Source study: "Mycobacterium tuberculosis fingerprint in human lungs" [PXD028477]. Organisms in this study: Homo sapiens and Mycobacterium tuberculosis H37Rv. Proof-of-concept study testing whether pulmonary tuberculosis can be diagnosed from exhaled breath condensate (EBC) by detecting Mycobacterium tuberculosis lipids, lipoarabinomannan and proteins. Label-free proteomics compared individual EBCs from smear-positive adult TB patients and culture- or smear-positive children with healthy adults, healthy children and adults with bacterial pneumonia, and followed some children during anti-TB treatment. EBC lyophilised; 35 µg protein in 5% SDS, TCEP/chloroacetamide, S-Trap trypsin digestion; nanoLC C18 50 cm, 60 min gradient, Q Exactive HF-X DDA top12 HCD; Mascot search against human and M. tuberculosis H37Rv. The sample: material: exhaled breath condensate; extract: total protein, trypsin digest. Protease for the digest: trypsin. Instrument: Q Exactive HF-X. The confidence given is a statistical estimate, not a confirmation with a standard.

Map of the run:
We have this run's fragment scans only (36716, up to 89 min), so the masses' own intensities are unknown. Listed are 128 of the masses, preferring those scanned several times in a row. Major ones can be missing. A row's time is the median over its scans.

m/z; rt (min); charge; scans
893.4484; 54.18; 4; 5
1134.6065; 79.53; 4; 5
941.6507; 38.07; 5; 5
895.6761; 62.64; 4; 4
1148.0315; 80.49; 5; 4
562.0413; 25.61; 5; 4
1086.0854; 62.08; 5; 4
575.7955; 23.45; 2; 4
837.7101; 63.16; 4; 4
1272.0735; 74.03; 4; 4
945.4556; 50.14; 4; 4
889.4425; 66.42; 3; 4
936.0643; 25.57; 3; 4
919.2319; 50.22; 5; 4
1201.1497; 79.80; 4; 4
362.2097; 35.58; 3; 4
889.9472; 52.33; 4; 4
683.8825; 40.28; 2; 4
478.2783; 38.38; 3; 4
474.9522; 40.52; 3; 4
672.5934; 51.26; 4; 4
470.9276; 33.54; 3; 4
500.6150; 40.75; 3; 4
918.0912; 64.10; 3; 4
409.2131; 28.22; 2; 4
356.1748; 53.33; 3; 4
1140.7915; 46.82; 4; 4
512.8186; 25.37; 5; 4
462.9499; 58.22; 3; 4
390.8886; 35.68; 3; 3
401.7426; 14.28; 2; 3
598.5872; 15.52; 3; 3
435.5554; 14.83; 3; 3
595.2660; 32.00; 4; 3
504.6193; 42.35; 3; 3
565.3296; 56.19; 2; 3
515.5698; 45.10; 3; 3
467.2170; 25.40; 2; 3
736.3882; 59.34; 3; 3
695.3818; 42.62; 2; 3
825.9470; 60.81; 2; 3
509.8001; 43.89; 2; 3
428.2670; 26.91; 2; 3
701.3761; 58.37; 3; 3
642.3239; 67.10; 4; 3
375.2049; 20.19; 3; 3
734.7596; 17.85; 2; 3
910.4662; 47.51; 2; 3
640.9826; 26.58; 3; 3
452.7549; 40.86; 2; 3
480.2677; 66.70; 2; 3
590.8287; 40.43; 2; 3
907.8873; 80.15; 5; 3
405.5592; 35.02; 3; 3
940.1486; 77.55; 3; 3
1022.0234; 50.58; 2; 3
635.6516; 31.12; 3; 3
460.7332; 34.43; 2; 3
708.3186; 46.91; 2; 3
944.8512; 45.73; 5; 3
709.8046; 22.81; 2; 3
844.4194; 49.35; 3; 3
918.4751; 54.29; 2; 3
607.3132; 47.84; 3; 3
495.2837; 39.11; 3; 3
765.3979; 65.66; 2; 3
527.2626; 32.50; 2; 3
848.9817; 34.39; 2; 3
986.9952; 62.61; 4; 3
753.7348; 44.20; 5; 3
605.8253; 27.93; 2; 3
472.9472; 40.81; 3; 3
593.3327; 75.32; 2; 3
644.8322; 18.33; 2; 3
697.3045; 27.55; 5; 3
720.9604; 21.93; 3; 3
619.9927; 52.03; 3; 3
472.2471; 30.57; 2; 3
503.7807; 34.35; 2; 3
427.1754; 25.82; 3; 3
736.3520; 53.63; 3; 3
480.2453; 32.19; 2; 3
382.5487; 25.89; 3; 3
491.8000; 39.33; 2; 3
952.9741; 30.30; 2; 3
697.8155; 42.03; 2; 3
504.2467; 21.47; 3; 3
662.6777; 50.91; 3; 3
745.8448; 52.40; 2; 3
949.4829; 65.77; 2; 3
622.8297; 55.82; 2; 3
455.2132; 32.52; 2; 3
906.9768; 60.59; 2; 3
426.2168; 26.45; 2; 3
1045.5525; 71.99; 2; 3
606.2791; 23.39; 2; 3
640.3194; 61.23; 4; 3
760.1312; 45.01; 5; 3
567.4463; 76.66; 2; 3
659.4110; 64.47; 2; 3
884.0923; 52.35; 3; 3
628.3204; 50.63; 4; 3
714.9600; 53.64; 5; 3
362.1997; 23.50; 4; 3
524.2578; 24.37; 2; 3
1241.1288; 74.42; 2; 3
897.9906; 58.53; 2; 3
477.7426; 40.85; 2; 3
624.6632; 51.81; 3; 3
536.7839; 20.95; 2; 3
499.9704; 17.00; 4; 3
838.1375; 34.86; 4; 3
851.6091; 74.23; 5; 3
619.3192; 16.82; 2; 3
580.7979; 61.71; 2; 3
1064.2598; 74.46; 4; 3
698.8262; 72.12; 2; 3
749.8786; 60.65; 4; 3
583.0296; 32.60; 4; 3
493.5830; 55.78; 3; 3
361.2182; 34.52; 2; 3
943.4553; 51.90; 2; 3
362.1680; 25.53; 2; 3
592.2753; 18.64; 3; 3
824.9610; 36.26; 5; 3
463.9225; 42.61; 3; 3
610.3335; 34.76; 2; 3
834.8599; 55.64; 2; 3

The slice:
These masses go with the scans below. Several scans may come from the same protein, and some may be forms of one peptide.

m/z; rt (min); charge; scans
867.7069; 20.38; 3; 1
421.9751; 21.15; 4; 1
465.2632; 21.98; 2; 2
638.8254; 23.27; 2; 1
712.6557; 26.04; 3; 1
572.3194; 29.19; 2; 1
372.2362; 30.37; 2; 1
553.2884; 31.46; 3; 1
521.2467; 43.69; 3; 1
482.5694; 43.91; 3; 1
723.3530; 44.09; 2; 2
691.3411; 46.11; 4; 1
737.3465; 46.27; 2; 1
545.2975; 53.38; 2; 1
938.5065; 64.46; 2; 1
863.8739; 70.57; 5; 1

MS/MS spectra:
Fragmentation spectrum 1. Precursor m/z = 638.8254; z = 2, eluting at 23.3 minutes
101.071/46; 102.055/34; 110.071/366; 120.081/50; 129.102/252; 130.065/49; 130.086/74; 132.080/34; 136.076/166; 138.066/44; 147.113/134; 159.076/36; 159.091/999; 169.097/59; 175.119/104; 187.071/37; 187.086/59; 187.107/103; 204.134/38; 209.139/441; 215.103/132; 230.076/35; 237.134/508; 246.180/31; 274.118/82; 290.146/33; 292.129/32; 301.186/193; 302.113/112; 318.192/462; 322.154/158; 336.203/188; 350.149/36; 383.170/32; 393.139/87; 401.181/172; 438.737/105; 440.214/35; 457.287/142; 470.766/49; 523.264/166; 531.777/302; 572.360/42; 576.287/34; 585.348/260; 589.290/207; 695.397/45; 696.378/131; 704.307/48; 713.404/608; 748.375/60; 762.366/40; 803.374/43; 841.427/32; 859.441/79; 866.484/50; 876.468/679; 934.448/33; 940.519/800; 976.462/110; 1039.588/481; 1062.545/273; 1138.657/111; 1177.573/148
Proposed sequence: VDWYQQRPGK, very high
From: Immunoglobulin lambda variable 9-49 (IGLV9-49, A0A0B4J1Y8)
Annotation: Imm-Q at 101.071, y1-H2O at 129.102, y1-NH3 at 130.086, Imm-Y at 136.076, y1 at 147.113, Imm-W at 159.091, a2 at 187.107, y2 at 204.134, b2 at 215.103, internal DW-CO at 274.118, internal YQ at 292.129, y3 at 301.186, internal DW at 302.113, internal WY-CO at 322.154, internal WY at 350.149, b3-H2O at 383.170, b3 at 401.181, y7^2 at 438.737, y4 at 457.287, y8-NH3^2 at 523.264, y8^2 at 531.777, internal YQQR at 576.287, y5 at 585.348, y9^2 at 589.290, y6-NH3 at 696.378, y6 at 713.404, y7-NH3 at 859.441, y7 at 876.468, b7 at 976.462, y8 at 1062.545, y9 at 1177.573
Further peaks fit a co-eluting peptide: HVVPNEVVVQR, charge 2, m/z 638.36; its peaks: y1 at 175.119, b2 at 237.134, b3 at 336.203, y8 at 940.519, y9 at 1039.588, y10 at 1138.657

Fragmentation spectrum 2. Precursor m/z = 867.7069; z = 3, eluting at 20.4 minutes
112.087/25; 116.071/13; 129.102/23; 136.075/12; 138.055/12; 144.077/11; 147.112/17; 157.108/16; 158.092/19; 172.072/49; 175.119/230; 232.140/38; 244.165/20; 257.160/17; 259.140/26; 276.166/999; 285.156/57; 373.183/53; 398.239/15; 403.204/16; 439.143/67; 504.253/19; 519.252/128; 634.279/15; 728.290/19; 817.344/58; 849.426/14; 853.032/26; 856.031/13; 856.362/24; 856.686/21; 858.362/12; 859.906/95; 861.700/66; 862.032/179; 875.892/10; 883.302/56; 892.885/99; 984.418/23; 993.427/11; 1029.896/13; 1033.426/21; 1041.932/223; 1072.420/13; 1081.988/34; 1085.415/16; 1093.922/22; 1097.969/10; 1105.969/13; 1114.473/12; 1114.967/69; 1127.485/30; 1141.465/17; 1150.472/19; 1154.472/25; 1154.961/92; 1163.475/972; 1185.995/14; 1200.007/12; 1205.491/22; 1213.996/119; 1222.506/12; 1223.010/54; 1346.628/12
Proposed sequence: C[+57.0215]LEGAC[+57.0215]VVNKQSGDVTC[+57.0215]NC[+57.0215]TDGR at M+1, low
From: Prolow-density lipoprotein receptor-related protein 1 (LRP1, Q07954), if the peptide is right
Annotation: Imm-R-NH3 at 112.087, y1-H2O at 157.108, y1-NH3 at 158.092, y1 at 175.119, y2 at 232.140, y15^2 at 856.362, b16^2 at 859.906, precursor-NH3^3 at 861.700, precursor-NH3^3+i at 862.032, b20^2 at 1127.485, b12 at 1346.628

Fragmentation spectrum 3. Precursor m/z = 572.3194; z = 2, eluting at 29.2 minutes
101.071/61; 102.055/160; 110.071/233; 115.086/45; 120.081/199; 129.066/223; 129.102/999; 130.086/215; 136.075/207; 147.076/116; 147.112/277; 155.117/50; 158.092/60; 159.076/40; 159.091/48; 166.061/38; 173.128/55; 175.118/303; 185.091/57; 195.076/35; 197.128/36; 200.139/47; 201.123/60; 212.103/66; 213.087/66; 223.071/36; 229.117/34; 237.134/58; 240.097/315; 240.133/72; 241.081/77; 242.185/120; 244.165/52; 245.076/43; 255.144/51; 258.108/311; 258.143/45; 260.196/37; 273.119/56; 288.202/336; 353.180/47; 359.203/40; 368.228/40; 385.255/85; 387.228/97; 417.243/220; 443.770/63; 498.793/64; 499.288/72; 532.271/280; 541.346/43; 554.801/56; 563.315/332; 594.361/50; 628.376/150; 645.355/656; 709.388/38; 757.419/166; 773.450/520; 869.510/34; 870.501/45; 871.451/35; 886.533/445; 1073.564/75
Proposed sequence: LQEKLDELR, high; QLEKLDELR, very low
The order of two neighbouring residues is in doubt.
From: Peroxynitrite isomerase THAP4 (THAP4, Q8WY91)
Annotation for the first candidate: Imm-Q at 101.071, Imm-E at 102.055, y1-NH3 at 158.092, y1 at 175.118, y2 at 288.202, b3-H2O at 353.180, y6^2 at 387.228, y3 at 417.243, b4 at 499.288, y4 at 532.271, precursor-H2O^2 at 563.315, b5-H2O at 594.361, y5 at 645.355, b6-H2O at 709.388, y6 at 773.450

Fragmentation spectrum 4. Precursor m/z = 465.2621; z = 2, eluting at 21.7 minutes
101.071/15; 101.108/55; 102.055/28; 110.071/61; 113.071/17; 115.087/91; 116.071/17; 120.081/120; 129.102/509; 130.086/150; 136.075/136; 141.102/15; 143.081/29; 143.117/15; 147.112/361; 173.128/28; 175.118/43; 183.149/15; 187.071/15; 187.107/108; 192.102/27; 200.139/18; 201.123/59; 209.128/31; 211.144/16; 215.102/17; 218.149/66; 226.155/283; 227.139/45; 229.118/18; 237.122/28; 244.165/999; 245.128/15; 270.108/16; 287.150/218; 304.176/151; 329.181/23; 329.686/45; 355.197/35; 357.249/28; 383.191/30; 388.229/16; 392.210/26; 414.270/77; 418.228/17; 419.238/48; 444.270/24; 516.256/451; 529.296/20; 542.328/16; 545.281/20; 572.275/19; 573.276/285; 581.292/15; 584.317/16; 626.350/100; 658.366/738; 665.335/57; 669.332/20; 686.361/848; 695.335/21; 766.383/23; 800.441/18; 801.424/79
Proposed sequence: FRPDGLPK, very high
From: Serum amyloid A-4 protein (SAA4, P35542)
Annotation: Imm-K at 101.108, Imm-F at 120.081, y1-H2O at 129.102, y1-NH3 at 130.086, y1 at 147.112, internal LP-CO at 183.149, internal LP at 211.144, y2-H2O at 226.155, y2-NH3 at 227.139, y2 at 244.165, internal PDG at 270.108, b2-NH3 at 287.150, b2 at 304.176, y3 at 357.249, internal PDGL at 383.191, b7^2 at 392.210, y4 at 414.270, b4 at 516.256, y5 at 529.296, a5 at 545.281, b5 at 573.276, y6 at 626.350, a6 at 658.366, b6-NH3 at 669.332, b6 at 686.361, b7-NH3 at 766.383

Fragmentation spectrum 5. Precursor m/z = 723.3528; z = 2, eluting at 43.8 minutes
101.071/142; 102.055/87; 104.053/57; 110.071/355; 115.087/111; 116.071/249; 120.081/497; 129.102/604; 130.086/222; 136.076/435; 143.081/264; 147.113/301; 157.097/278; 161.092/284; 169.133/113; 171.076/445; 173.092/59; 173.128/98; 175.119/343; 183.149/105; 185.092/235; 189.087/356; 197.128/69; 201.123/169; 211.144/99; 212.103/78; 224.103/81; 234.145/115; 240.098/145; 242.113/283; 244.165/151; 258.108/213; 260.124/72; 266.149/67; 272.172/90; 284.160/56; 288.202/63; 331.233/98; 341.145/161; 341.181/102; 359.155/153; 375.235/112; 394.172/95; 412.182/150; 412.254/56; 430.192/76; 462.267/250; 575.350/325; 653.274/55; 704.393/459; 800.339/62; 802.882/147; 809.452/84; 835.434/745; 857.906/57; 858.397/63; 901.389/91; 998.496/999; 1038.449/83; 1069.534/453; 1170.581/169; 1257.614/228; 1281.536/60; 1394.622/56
Proposed sequence: STSTAYMELSSLR, very high
From: Immunoglobulin heavy variable 1-69D (IGHV1-69D, A0A0B4J2H0) (or a close relative)
Annotation: Imm-E at 102.055, Imm-M at 104.053, Imm-Y at 136.076, a2 at 161.092, b2-H2O at 171.076, internal TA at 173.092, internal LS-CO at 173.128, y1 at 175.119, b2 at 189.087, internal LS at 201.123, internal STA-H2O at 242.113, b3-H2O at 258.108, internal STA at 260.124, y2 at 288.202, b4-H2O at 359.155, y3 at 375.235, b5-H2O at 430.192, y4 at 462.267, y5 at 575.350, y6 at 704.393, y7 at 835.434, y8 at 998.496, y9 at 1069.534, y10 at 1170.581, y11 at 1257.614

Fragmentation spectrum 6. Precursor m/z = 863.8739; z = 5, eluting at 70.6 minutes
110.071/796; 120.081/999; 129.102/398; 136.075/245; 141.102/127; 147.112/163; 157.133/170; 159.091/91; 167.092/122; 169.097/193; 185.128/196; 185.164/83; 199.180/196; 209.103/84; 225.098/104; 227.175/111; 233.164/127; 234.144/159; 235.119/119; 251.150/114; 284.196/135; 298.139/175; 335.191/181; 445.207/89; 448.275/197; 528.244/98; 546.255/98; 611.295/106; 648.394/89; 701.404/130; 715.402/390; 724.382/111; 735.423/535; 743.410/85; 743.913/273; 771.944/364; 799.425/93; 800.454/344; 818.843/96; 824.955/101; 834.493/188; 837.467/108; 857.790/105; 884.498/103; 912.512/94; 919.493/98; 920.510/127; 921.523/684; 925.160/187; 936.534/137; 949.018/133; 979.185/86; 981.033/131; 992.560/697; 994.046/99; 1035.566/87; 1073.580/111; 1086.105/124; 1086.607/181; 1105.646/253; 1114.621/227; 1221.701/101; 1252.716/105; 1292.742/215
Proposed sequence: LLSHC[+57.0215]LLVTLAAHLPAEFTPAVHASLDK[+57.0215]FLASVSTVLTSK, low; LLSHC[+57.0215]LLVTLAAHLPAEFTPAVH[+57.0215]ASLDKFLASVSTVLTSK, very low
Too few site-determining ions to place the modification firmly.
From: Hemoglobin subunit alpha (HBA1, P69905) (or a close relative), if the peptide is right
Annotation for the first candidate: Imm-H at 110.071, Imm-F at 120.081, y1-H2O at 129.102, internal PA-CO at 141.102, y1 at 147.112, internal LA-CO at 157.133, internal PA at 169.097, internal LA at 185.128, a2 at 199.180, internal AH at 209.103, internal SH at 225.098, b2 at 227.175, y2 at 234.144, internal HL at 251.150, internal PAE at 298.139, y3 at 335.191, internal PAEF at 445.207, y4 at 448.275, internal PAEFT at 546.255, b5 at 611.295, y6 at 648.394, b13^2 at 715.402, b6 at 724.382, y7 at 735.423, y21^3 at 743.410, b14^2 at 771.944, y15-NH3^2 at 824.955, y8 at 834.493, b7 at 837.467, y17^2 at 912.512, b17^2 at 920.510, y9 at 921.523, y26^3 at 925.160, b8 at 936.534, y18^2 at 981.033, y10 at 992.560, b18^2 at 994.046, b19-H2O^2 at 1035.566, y11 at 1105.646, y21^2 at 1114.621, b11 at 1221.701, y12 at 1252.716, b12 at 1292.742

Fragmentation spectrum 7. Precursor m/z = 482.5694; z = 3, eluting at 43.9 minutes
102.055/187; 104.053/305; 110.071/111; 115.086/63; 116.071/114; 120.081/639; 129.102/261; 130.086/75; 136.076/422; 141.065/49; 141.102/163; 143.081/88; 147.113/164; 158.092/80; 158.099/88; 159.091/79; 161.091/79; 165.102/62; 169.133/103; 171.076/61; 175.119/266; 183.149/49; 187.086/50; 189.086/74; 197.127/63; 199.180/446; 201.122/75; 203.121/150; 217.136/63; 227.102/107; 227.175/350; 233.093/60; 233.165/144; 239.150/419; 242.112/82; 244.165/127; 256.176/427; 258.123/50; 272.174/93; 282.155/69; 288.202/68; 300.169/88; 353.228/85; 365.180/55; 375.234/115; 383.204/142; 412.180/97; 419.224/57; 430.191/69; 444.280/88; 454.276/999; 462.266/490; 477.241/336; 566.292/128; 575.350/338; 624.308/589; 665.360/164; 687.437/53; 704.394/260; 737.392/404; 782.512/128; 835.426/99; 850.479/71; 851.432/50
Same neutral mass as scan 5, at another charge and at about the same time. The peaks in common include scan 5's b2, y1, y2, y3, y4, y5, y6 and y7.
Proposed sequence: STSTAYMELSSLR, very high
From: Immunoglobulin heavy variable 1-69D (IGHV1-69D, A0A0B4J2H0) (or a close relative)
Annotation: Imm-E at 102.055, Imm-M at 104.053, Imm-Y at 136.076, y1-NH3 at 158.092, a2 at 161.091, b2-H2O at 171.076, y1 at 175.119, b2 at 189.086, y2 at 288.202, y3 at 375.234, b5-H2O at 430.191, y4 at 462.266, y5 at 575.350, y6 at 704.394, y7 at 835.426

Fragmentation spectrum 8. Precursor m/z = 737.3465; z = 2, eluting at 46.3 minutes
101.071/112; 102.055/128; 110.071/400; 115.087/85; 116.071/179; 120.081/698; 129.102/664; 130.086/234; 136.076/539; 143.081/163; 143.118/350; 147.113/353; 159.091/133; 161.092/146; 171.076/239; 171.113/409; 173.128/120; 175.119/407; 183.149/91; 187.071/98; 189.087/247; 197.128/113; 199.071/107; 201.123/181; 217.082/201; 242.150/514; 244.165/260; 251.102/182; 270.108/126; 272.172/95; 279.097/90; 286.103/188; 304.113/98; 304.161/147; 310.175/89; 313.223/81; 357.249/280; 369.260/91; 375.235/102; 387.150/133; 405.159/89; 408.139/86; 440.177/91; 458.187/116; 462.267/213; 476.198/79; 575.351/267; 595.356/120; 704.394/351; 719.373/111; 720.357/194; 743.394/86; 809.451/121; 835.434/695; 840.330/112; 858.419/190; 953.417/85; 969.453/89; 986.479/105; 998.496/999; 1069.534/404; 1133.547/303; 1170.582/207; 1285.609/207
Relative to scan 5, the neutral mass is about 27.99 Da heavier. The peaks in common include that scan's y3, y4, y5, y6, y7, y8, y9 and y10. Shifted by that mass: scan 5's y11 to 1285.609.
Proposed sequence: STS[+27.9949]TAYMELSSLR, moderate
From: Immunoglobulin heavy variable 1-69D (IGHV1-69D, A0A0B4J2H0) (or a close relative), if the peptide is right
Annotation: Imm-E at 102.055, Imm-Y at 136.076, a2 at 161.092, b2-H2O at 171.076, internal LS-CO at 173.128, y1 at 175.119, b2 at 189.087, internal TS[+27.9949]-H2O at 199.071, internal LS at 201.123, internal TS[+27.9949] at 217.082, b3-H2O at 286.103, b3 at 304.113, y3 at 375.235, b4-H2O at 387.150, b4 at 405.159, b5-H2O at 458.187, y4 at 462.267, b5 at 476.198, y5 at 575.351, y6 at 704.394, y7 at 835.434, y8 at 998.496, y9 at 1069.534, y10 at 1170.582, y11 at 1285.609

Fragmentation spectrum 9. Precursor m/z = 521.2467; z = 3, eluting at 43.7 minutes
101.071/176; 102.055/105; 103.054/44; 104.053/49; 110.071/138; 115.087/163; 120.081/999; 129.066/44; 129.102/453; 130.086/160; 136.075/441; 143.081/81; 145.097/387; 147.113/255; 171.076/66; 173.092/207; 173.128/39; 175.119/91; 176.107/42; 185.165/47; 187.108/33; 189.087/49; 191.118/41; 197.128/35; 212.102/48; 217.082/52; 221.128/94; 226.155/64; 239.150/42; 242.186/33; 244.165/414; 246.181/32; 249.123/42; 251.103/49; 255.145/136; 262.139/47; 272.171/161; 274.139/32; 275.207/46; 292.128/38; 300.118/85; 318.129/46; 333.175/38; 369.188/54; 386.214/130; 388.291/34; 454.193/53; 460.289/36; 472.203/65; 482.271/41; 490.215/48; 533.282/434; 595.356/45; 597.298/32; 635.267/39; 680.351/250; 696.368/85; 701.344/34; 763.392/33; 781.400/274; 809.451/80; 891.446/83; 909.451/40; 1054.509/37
Proposed sequence: TATSEYQTFFNPR, very high
From: Prothrombin (F2, P00734)
Annotation: Imm-Q at 101.071, Imm-E at 102.055, Imm-F at 120.081, Imm-Y at 136.075, a2 at 145.097, internal TS-H2O at 171.076, b2 at 173.092, y1 at 175.119, internal TS at 189.087, internal NP at 212.102, internal SE at 217.082, internal TF-CO at 221.128, internal TF at 249.123, y2-NH3 at 255.145, y2 at 272.171, b3 at 274.139, internal YQ at 292.128, internal TSE-H2O at 300.118, internal TSE at 318.129, y3-NH3 at 369.188, y3 at 386.214, b5-H2O at 472.203, b5 at 490.215, y4 at 533.282, b6-H2O at 635.267, y5 at 680.351, y6-H2O at 763.392, y6 at 781.400, y7-H2O at 891.446, y7 at 909.451, y8-H2O at 1054.509

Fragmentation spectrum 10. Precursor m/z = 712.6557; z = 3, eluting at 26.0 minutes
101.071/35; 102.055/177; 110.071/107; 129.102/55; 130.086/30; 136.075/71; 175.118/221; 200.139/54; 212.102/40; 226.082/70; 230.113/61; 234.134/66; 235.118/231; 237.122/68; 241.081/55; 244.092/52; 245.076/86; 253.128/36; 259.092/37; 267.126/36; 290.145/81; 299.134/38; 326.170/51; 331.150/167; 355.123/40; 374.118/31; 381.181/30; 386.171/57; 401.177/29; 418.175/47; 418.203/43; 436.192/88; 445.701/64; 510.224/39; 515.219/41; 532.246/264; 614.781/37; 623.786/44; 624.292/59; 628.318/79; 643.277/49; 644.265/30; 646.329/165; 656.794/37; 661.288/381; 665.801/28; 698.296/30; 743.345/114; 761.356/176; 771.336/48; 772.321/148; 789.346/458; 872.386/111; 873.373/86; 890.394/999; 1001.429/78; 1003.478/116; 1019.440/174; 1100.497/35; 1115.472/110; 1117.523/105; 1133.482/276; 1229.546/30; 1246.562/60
Proposed sequence: none found

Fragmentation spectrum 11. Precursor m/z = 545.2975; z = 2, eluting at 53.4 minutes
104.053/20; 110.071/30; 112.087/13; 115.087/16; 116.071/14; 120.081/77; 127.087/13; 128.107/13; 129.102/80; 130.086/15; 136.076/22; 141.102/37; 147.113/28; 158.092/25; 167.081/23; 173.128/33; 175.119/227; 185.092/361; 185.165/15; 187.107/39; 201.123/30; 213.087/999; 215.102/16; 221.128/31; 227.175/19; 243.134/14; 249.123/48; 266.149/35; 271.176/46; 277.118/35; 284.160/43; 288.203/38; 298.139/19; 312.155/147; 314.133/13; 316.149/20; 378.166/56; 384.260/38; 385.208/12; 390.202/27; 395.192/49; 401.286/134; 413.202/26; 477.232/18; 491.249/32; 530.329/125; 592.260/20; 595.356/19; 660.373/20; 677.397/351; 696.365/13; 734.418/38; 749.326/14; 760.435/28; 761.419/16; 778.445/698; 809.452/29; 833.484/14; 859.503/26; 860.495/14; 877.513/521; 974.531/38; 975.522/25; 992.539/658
Proposed sequence: PDVTFELLR, very high
From: Alpha-1B-glycoprotein (A1BG, P04217)
Annotation: Imm-R-NH3 at 112.087, Imm-F at 120.081, y1-NH3 at 158.092, internal VT-CO at 173.128, y1 at 175.119, a2 at 185.092, internal DV-CO at 187.107, internal VT at 201.123, b2 at 213.087, internal DV at 215.102, internal TF-CO at 221.128, internal LL at 227.175, internal EL at 243.134, internal TF at 249.123, y2-NH3 at 271.176, internal FE at 277.118, a3 at 284.160, y2 at 288.203, internal DVT-H2O at 298.139, b3 at 312.155, internal DVT at 316.149, internal TFE at 378.166, y3-NH3 at 384.260, a4 at 385.208, internal FEL at 390.202, b4-H2O at 395.192, y3 at 401.286, b4 at 413.202, internal VTFE at 477.232, internal TFEL at 491.249, y4 at 530.329, y5-NH3 at 660.373, y5 at 677.397, y6-H2O at 760.435, y6-NH3 at 761.419, y6 at 778.445, y7-H2O at 859.503, y7 at 877.513, y8-H2O at 974.531, y8-NH3 at 975.522, y8 at 992.539

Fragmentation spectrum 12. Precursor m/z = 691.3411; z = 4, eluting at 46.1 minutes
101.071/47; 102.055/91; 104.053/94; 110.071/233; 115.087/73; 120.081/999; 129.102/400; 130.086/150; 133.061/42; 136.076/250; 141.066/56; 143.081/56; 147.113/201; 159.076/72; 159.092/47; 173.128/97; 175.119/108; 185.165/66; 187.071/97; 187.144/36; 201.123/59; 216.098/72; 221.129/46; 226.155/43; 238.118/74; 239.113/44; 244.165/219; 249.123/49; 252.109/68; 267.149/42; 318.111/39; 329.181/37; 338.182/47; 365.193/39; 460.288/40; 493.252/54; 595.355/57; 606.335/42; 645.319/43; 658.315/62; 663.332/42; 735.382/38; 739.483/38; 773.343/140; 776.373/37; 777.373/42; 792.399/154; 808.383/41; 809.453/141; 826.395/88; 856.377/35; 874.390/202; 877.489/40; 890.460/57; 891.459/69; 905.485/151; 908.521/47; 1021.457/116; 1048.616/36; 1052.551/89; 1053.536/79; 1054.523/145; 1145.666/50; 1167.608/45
Proposed sequence: unassigned

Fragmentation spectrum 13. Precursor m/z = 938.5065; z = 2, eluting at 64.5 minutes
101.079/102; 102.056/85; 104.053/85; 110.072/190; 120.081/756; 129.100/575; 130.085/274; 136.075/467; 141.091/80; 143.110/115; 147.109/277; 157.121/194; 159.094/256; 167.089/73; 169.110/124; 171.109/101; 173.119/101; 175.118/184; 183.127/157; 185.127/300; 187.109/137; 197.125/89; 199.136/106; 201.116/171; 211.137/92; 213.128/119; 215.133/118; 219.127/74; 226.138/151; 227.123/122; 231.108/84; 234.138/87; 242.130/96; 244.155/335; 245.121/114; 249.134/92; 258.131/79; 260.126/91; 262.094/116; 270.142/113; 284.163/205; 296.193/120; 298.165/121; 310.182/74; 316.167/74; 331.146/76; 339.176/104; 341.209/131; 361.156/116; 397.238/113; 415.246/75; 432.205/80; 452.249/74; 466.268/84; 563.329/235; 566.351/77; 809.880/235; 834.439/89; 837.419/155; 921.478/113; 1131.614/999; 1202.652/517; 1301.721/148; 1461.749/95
Proposed sequence: VTLTC[+57.0215]VAPLSGVDFQLR, very high
From: Alpha-1B-glycoprotein (A1BG, P04217)
Annotation: Imm-F at 120.081, y1 at 175.118, b3-H2O at 296.193, internal C[+57.0215]VA at 331.146, internal TC[+57.0215]V at 361.156, y4 at 563.329, y7 at 834.439, y8 at 921.478, y10 at 1131.614, y11 at 1202.652, y12 at 1301.721, y13 at 1461.749

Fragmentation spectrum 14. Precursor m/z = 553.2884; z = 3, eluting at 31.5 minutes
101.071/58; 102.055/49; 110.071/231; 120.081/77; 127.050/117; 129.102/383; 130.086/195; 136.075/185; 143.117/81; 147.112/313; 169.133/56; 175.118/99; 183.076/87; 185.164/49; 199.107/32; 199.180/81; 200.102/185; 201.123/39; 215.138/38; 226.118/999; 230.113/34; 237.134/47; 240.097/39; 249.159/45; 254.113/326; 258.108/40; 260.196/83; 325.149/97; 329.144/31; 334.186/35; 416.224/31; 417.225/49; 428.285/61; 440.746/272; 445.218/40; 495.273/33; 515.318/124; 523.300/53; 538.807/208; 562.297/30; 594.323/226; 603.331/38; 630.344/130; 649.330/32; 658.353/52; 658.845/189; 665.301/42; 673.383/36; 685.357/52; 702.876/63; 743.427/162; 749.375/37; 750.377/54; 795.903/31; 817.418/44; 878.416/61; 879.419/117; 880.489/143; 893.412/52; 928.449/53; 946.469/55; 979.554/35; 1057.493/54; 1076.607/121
Proposed sequence: N[-17.0265]GVAQEPVHLDSPAIK, moderate
From: Alpha-1B-glycoprotein (A1BG, P04217), if the peptide is right
Annotation: Imm-Q at 101.071, Imm-E at 102.055, Imm-H at 110.071, a2 at 127.050, y1-H2O at 129.102, y1-NH3 at 130.086, y1 at 147.112, internal AQ at 200.102, a3 at 226.118, internal QE-CO at 230.113, internal VH at 237.134, internal QE-H2O at 240.097, y5-H2O^2 at 249.159, b3 at 254.113, internal QE at 258.108, y2 at 260.196, b4 at 325.149, internal AQE at 329.144, internal PVH at 334.186, y4 at 428.285, y8^2 at 440.746, y5 at 515.318, y10^2 at 538.807, internal PVHLD at 562.297, y11-H2O^2 at 594.323, y11^2 at 603.331, y6 at 630.344, internal PVHLDS at 649.330, y12-H2O^2 at 658.353, y12-NH3^2 at 658.845, y13^2 at 702.876, y7 at 743.427, y8 at 880.489, y9 at 979.554, y10 at 1076.607

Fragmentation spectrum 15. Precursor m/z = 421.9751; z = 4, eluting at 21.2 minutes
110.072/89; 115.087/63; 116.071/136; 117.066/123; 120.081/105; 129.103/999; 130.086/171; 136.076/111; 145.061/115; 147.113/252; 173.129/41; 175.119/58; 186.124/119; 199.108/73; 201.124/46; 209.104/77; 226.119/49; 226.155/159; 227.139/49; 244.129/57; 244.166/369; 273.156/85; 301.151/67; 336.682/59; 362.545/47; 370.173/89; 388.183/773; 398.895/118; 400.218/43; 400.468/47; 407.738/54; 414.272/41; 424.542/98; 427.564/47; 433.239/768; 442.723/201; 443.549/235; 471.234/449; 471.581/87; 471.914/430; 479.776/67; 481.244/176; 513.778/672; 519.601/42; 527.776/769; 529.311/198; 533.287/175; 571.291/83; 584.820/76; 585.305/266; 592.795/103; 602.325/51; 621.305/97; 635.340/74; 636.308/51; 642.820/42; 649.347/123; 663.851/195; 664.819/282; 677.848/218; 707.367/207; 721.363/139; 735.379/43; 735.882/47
Relative to scan 4, this peptide measures about 755.36 Da heavier. Shared peaks include that scan's y1, y2 and y4.
Proposed sequence: SGKDPDRFRPDGLPK, very high
From: Serum amyloid A-4 protein (SAA4, P35542)
Annotation: a2 at 117.066, Imm-F at 120.081, y1-H2O at 129.103, y1-NH3 at 130.086, b2 at 145.061, y1 at 147.113, y2-H2O at 226.155, y2-NH3 at 227.139, y2 at 244.166, b3 at 273.156, internal GKD at 301.151, y9^3 at 362.545, b4-H2O at 370.173, b4 at 388.183, y14^4 at 400.218, y14^4+i at 400.468, y4 at 414.272, b11^3 at 424.542, y11^3 at 433.239, b12^3 at 443.549, y12^3 at 471.581, b13^3 at 481.244, y14^3 at 533.287, b11^2 at 636.308, b12^2 at 664.819, b13^2 at 721.363

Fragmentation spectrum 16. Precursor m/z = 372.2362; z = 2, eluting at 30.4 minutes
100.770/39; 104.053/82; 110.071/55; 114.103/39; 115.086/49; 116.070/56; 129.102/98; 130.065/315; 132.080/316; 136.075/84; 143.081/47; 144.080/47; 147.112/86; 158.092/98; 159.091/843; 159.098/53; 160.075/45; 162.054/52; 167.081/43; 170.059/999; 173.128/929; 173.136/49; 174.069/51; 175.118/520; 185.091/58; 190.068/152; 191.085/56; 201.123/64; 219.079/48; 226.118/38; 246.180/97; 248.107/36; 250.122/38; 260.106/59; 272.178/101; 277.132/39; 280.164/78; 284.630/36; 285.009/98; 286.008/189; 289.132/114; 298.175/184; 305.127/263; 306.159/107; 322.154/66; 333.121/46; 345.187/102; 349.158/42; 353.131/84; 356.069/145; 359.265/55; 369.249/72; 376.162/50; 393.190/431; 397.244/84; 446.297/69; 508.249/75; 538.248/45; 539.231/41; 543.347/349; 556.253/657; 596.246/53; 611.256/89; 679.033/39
Proposed sequence: SLPSLVK, low
From: Isoform 2 of Mannan-binding lectin serine protease 1 (MASP1, P48740-2) (or a close relative), if the peptide is right
Annotation: y1-H2O at 129.102, y1 at 147.112, a2 at 173.128, b2 at 201.123, y2 at 246.180, y5^2 at 272.178, b3-H2O at 280.164, b3 at 298.175, y3 at 359.265, internal PSLV at 397.244, y4 at 446.297, y5 at 543.347

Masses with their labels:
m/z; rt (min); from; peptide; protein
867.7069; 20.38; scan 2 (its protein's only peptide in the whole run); C[+57.0215]LEGAC[+57.0215]VVNKQSGDVTC[+57.0215]NC[+57.0215]TDGR at M+1 (uncertain); LRP1, if the peptide is right (rests on one peptide)
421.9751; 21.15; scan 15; SGKDPDRFRPDGLPK; SAA4
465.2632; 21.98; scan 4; FRPDGLPK; SAA4
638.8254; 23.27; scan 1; VDWYQQRPGK; IGLV9-49
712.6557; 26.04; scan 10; not assigned; -
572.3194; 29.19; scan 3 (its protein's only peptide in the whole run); LQEKLDELR; THAP4 (rests on one peptide)
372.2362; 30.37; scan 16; SLPSLVK (uncertain); MASP1 (or a close relative), if the peptide is right
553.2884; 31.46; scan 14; N[-17.0265]GVAQEPVHLDSPAIK (uncertain); A1BG, if the peptide is right
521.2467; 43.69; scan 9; TATSEYQTFFNPR; F2
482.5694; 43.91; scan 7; STSTAYMELSSLR; IGHV1-69D (or a close relative)
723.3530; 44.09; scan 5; STSTAYMELSSLR; IGHV1-69D (or a close relative)
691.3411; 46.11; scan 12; not assigned; -
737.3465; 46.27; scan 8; STS[+27.9949]TAYMELSSLR (uncertain); IGHV1-69D (or a close relative), if the peptide is right
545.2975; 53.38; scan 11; PDVTFELLR; A1BG
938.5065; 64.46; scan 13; VTLTC[+57.0215]VAPLSGVDFQLR; A1BG
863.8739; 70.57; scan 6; LLSHC[+57.0215]LLVTLAAHLPAEFTPAVHASLDK[+57.0215]FLASVSTVLTSK (uncertain); HBA1 (or a close relative), if the peptide is right

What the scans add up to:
- Scans 4 and 15: 2 peptides of Serum amyloid A-4 protein (SAA4, P35542). These scans cover residues 114-128 of its 130 residues.
- Scans 11 and 13: 2 peptides of Alpha-1B-glycoprotein (A1BG, P04217). These scans cover residues 228-244 and 428-436 of its 495 residues. Scan 14 may belong here too.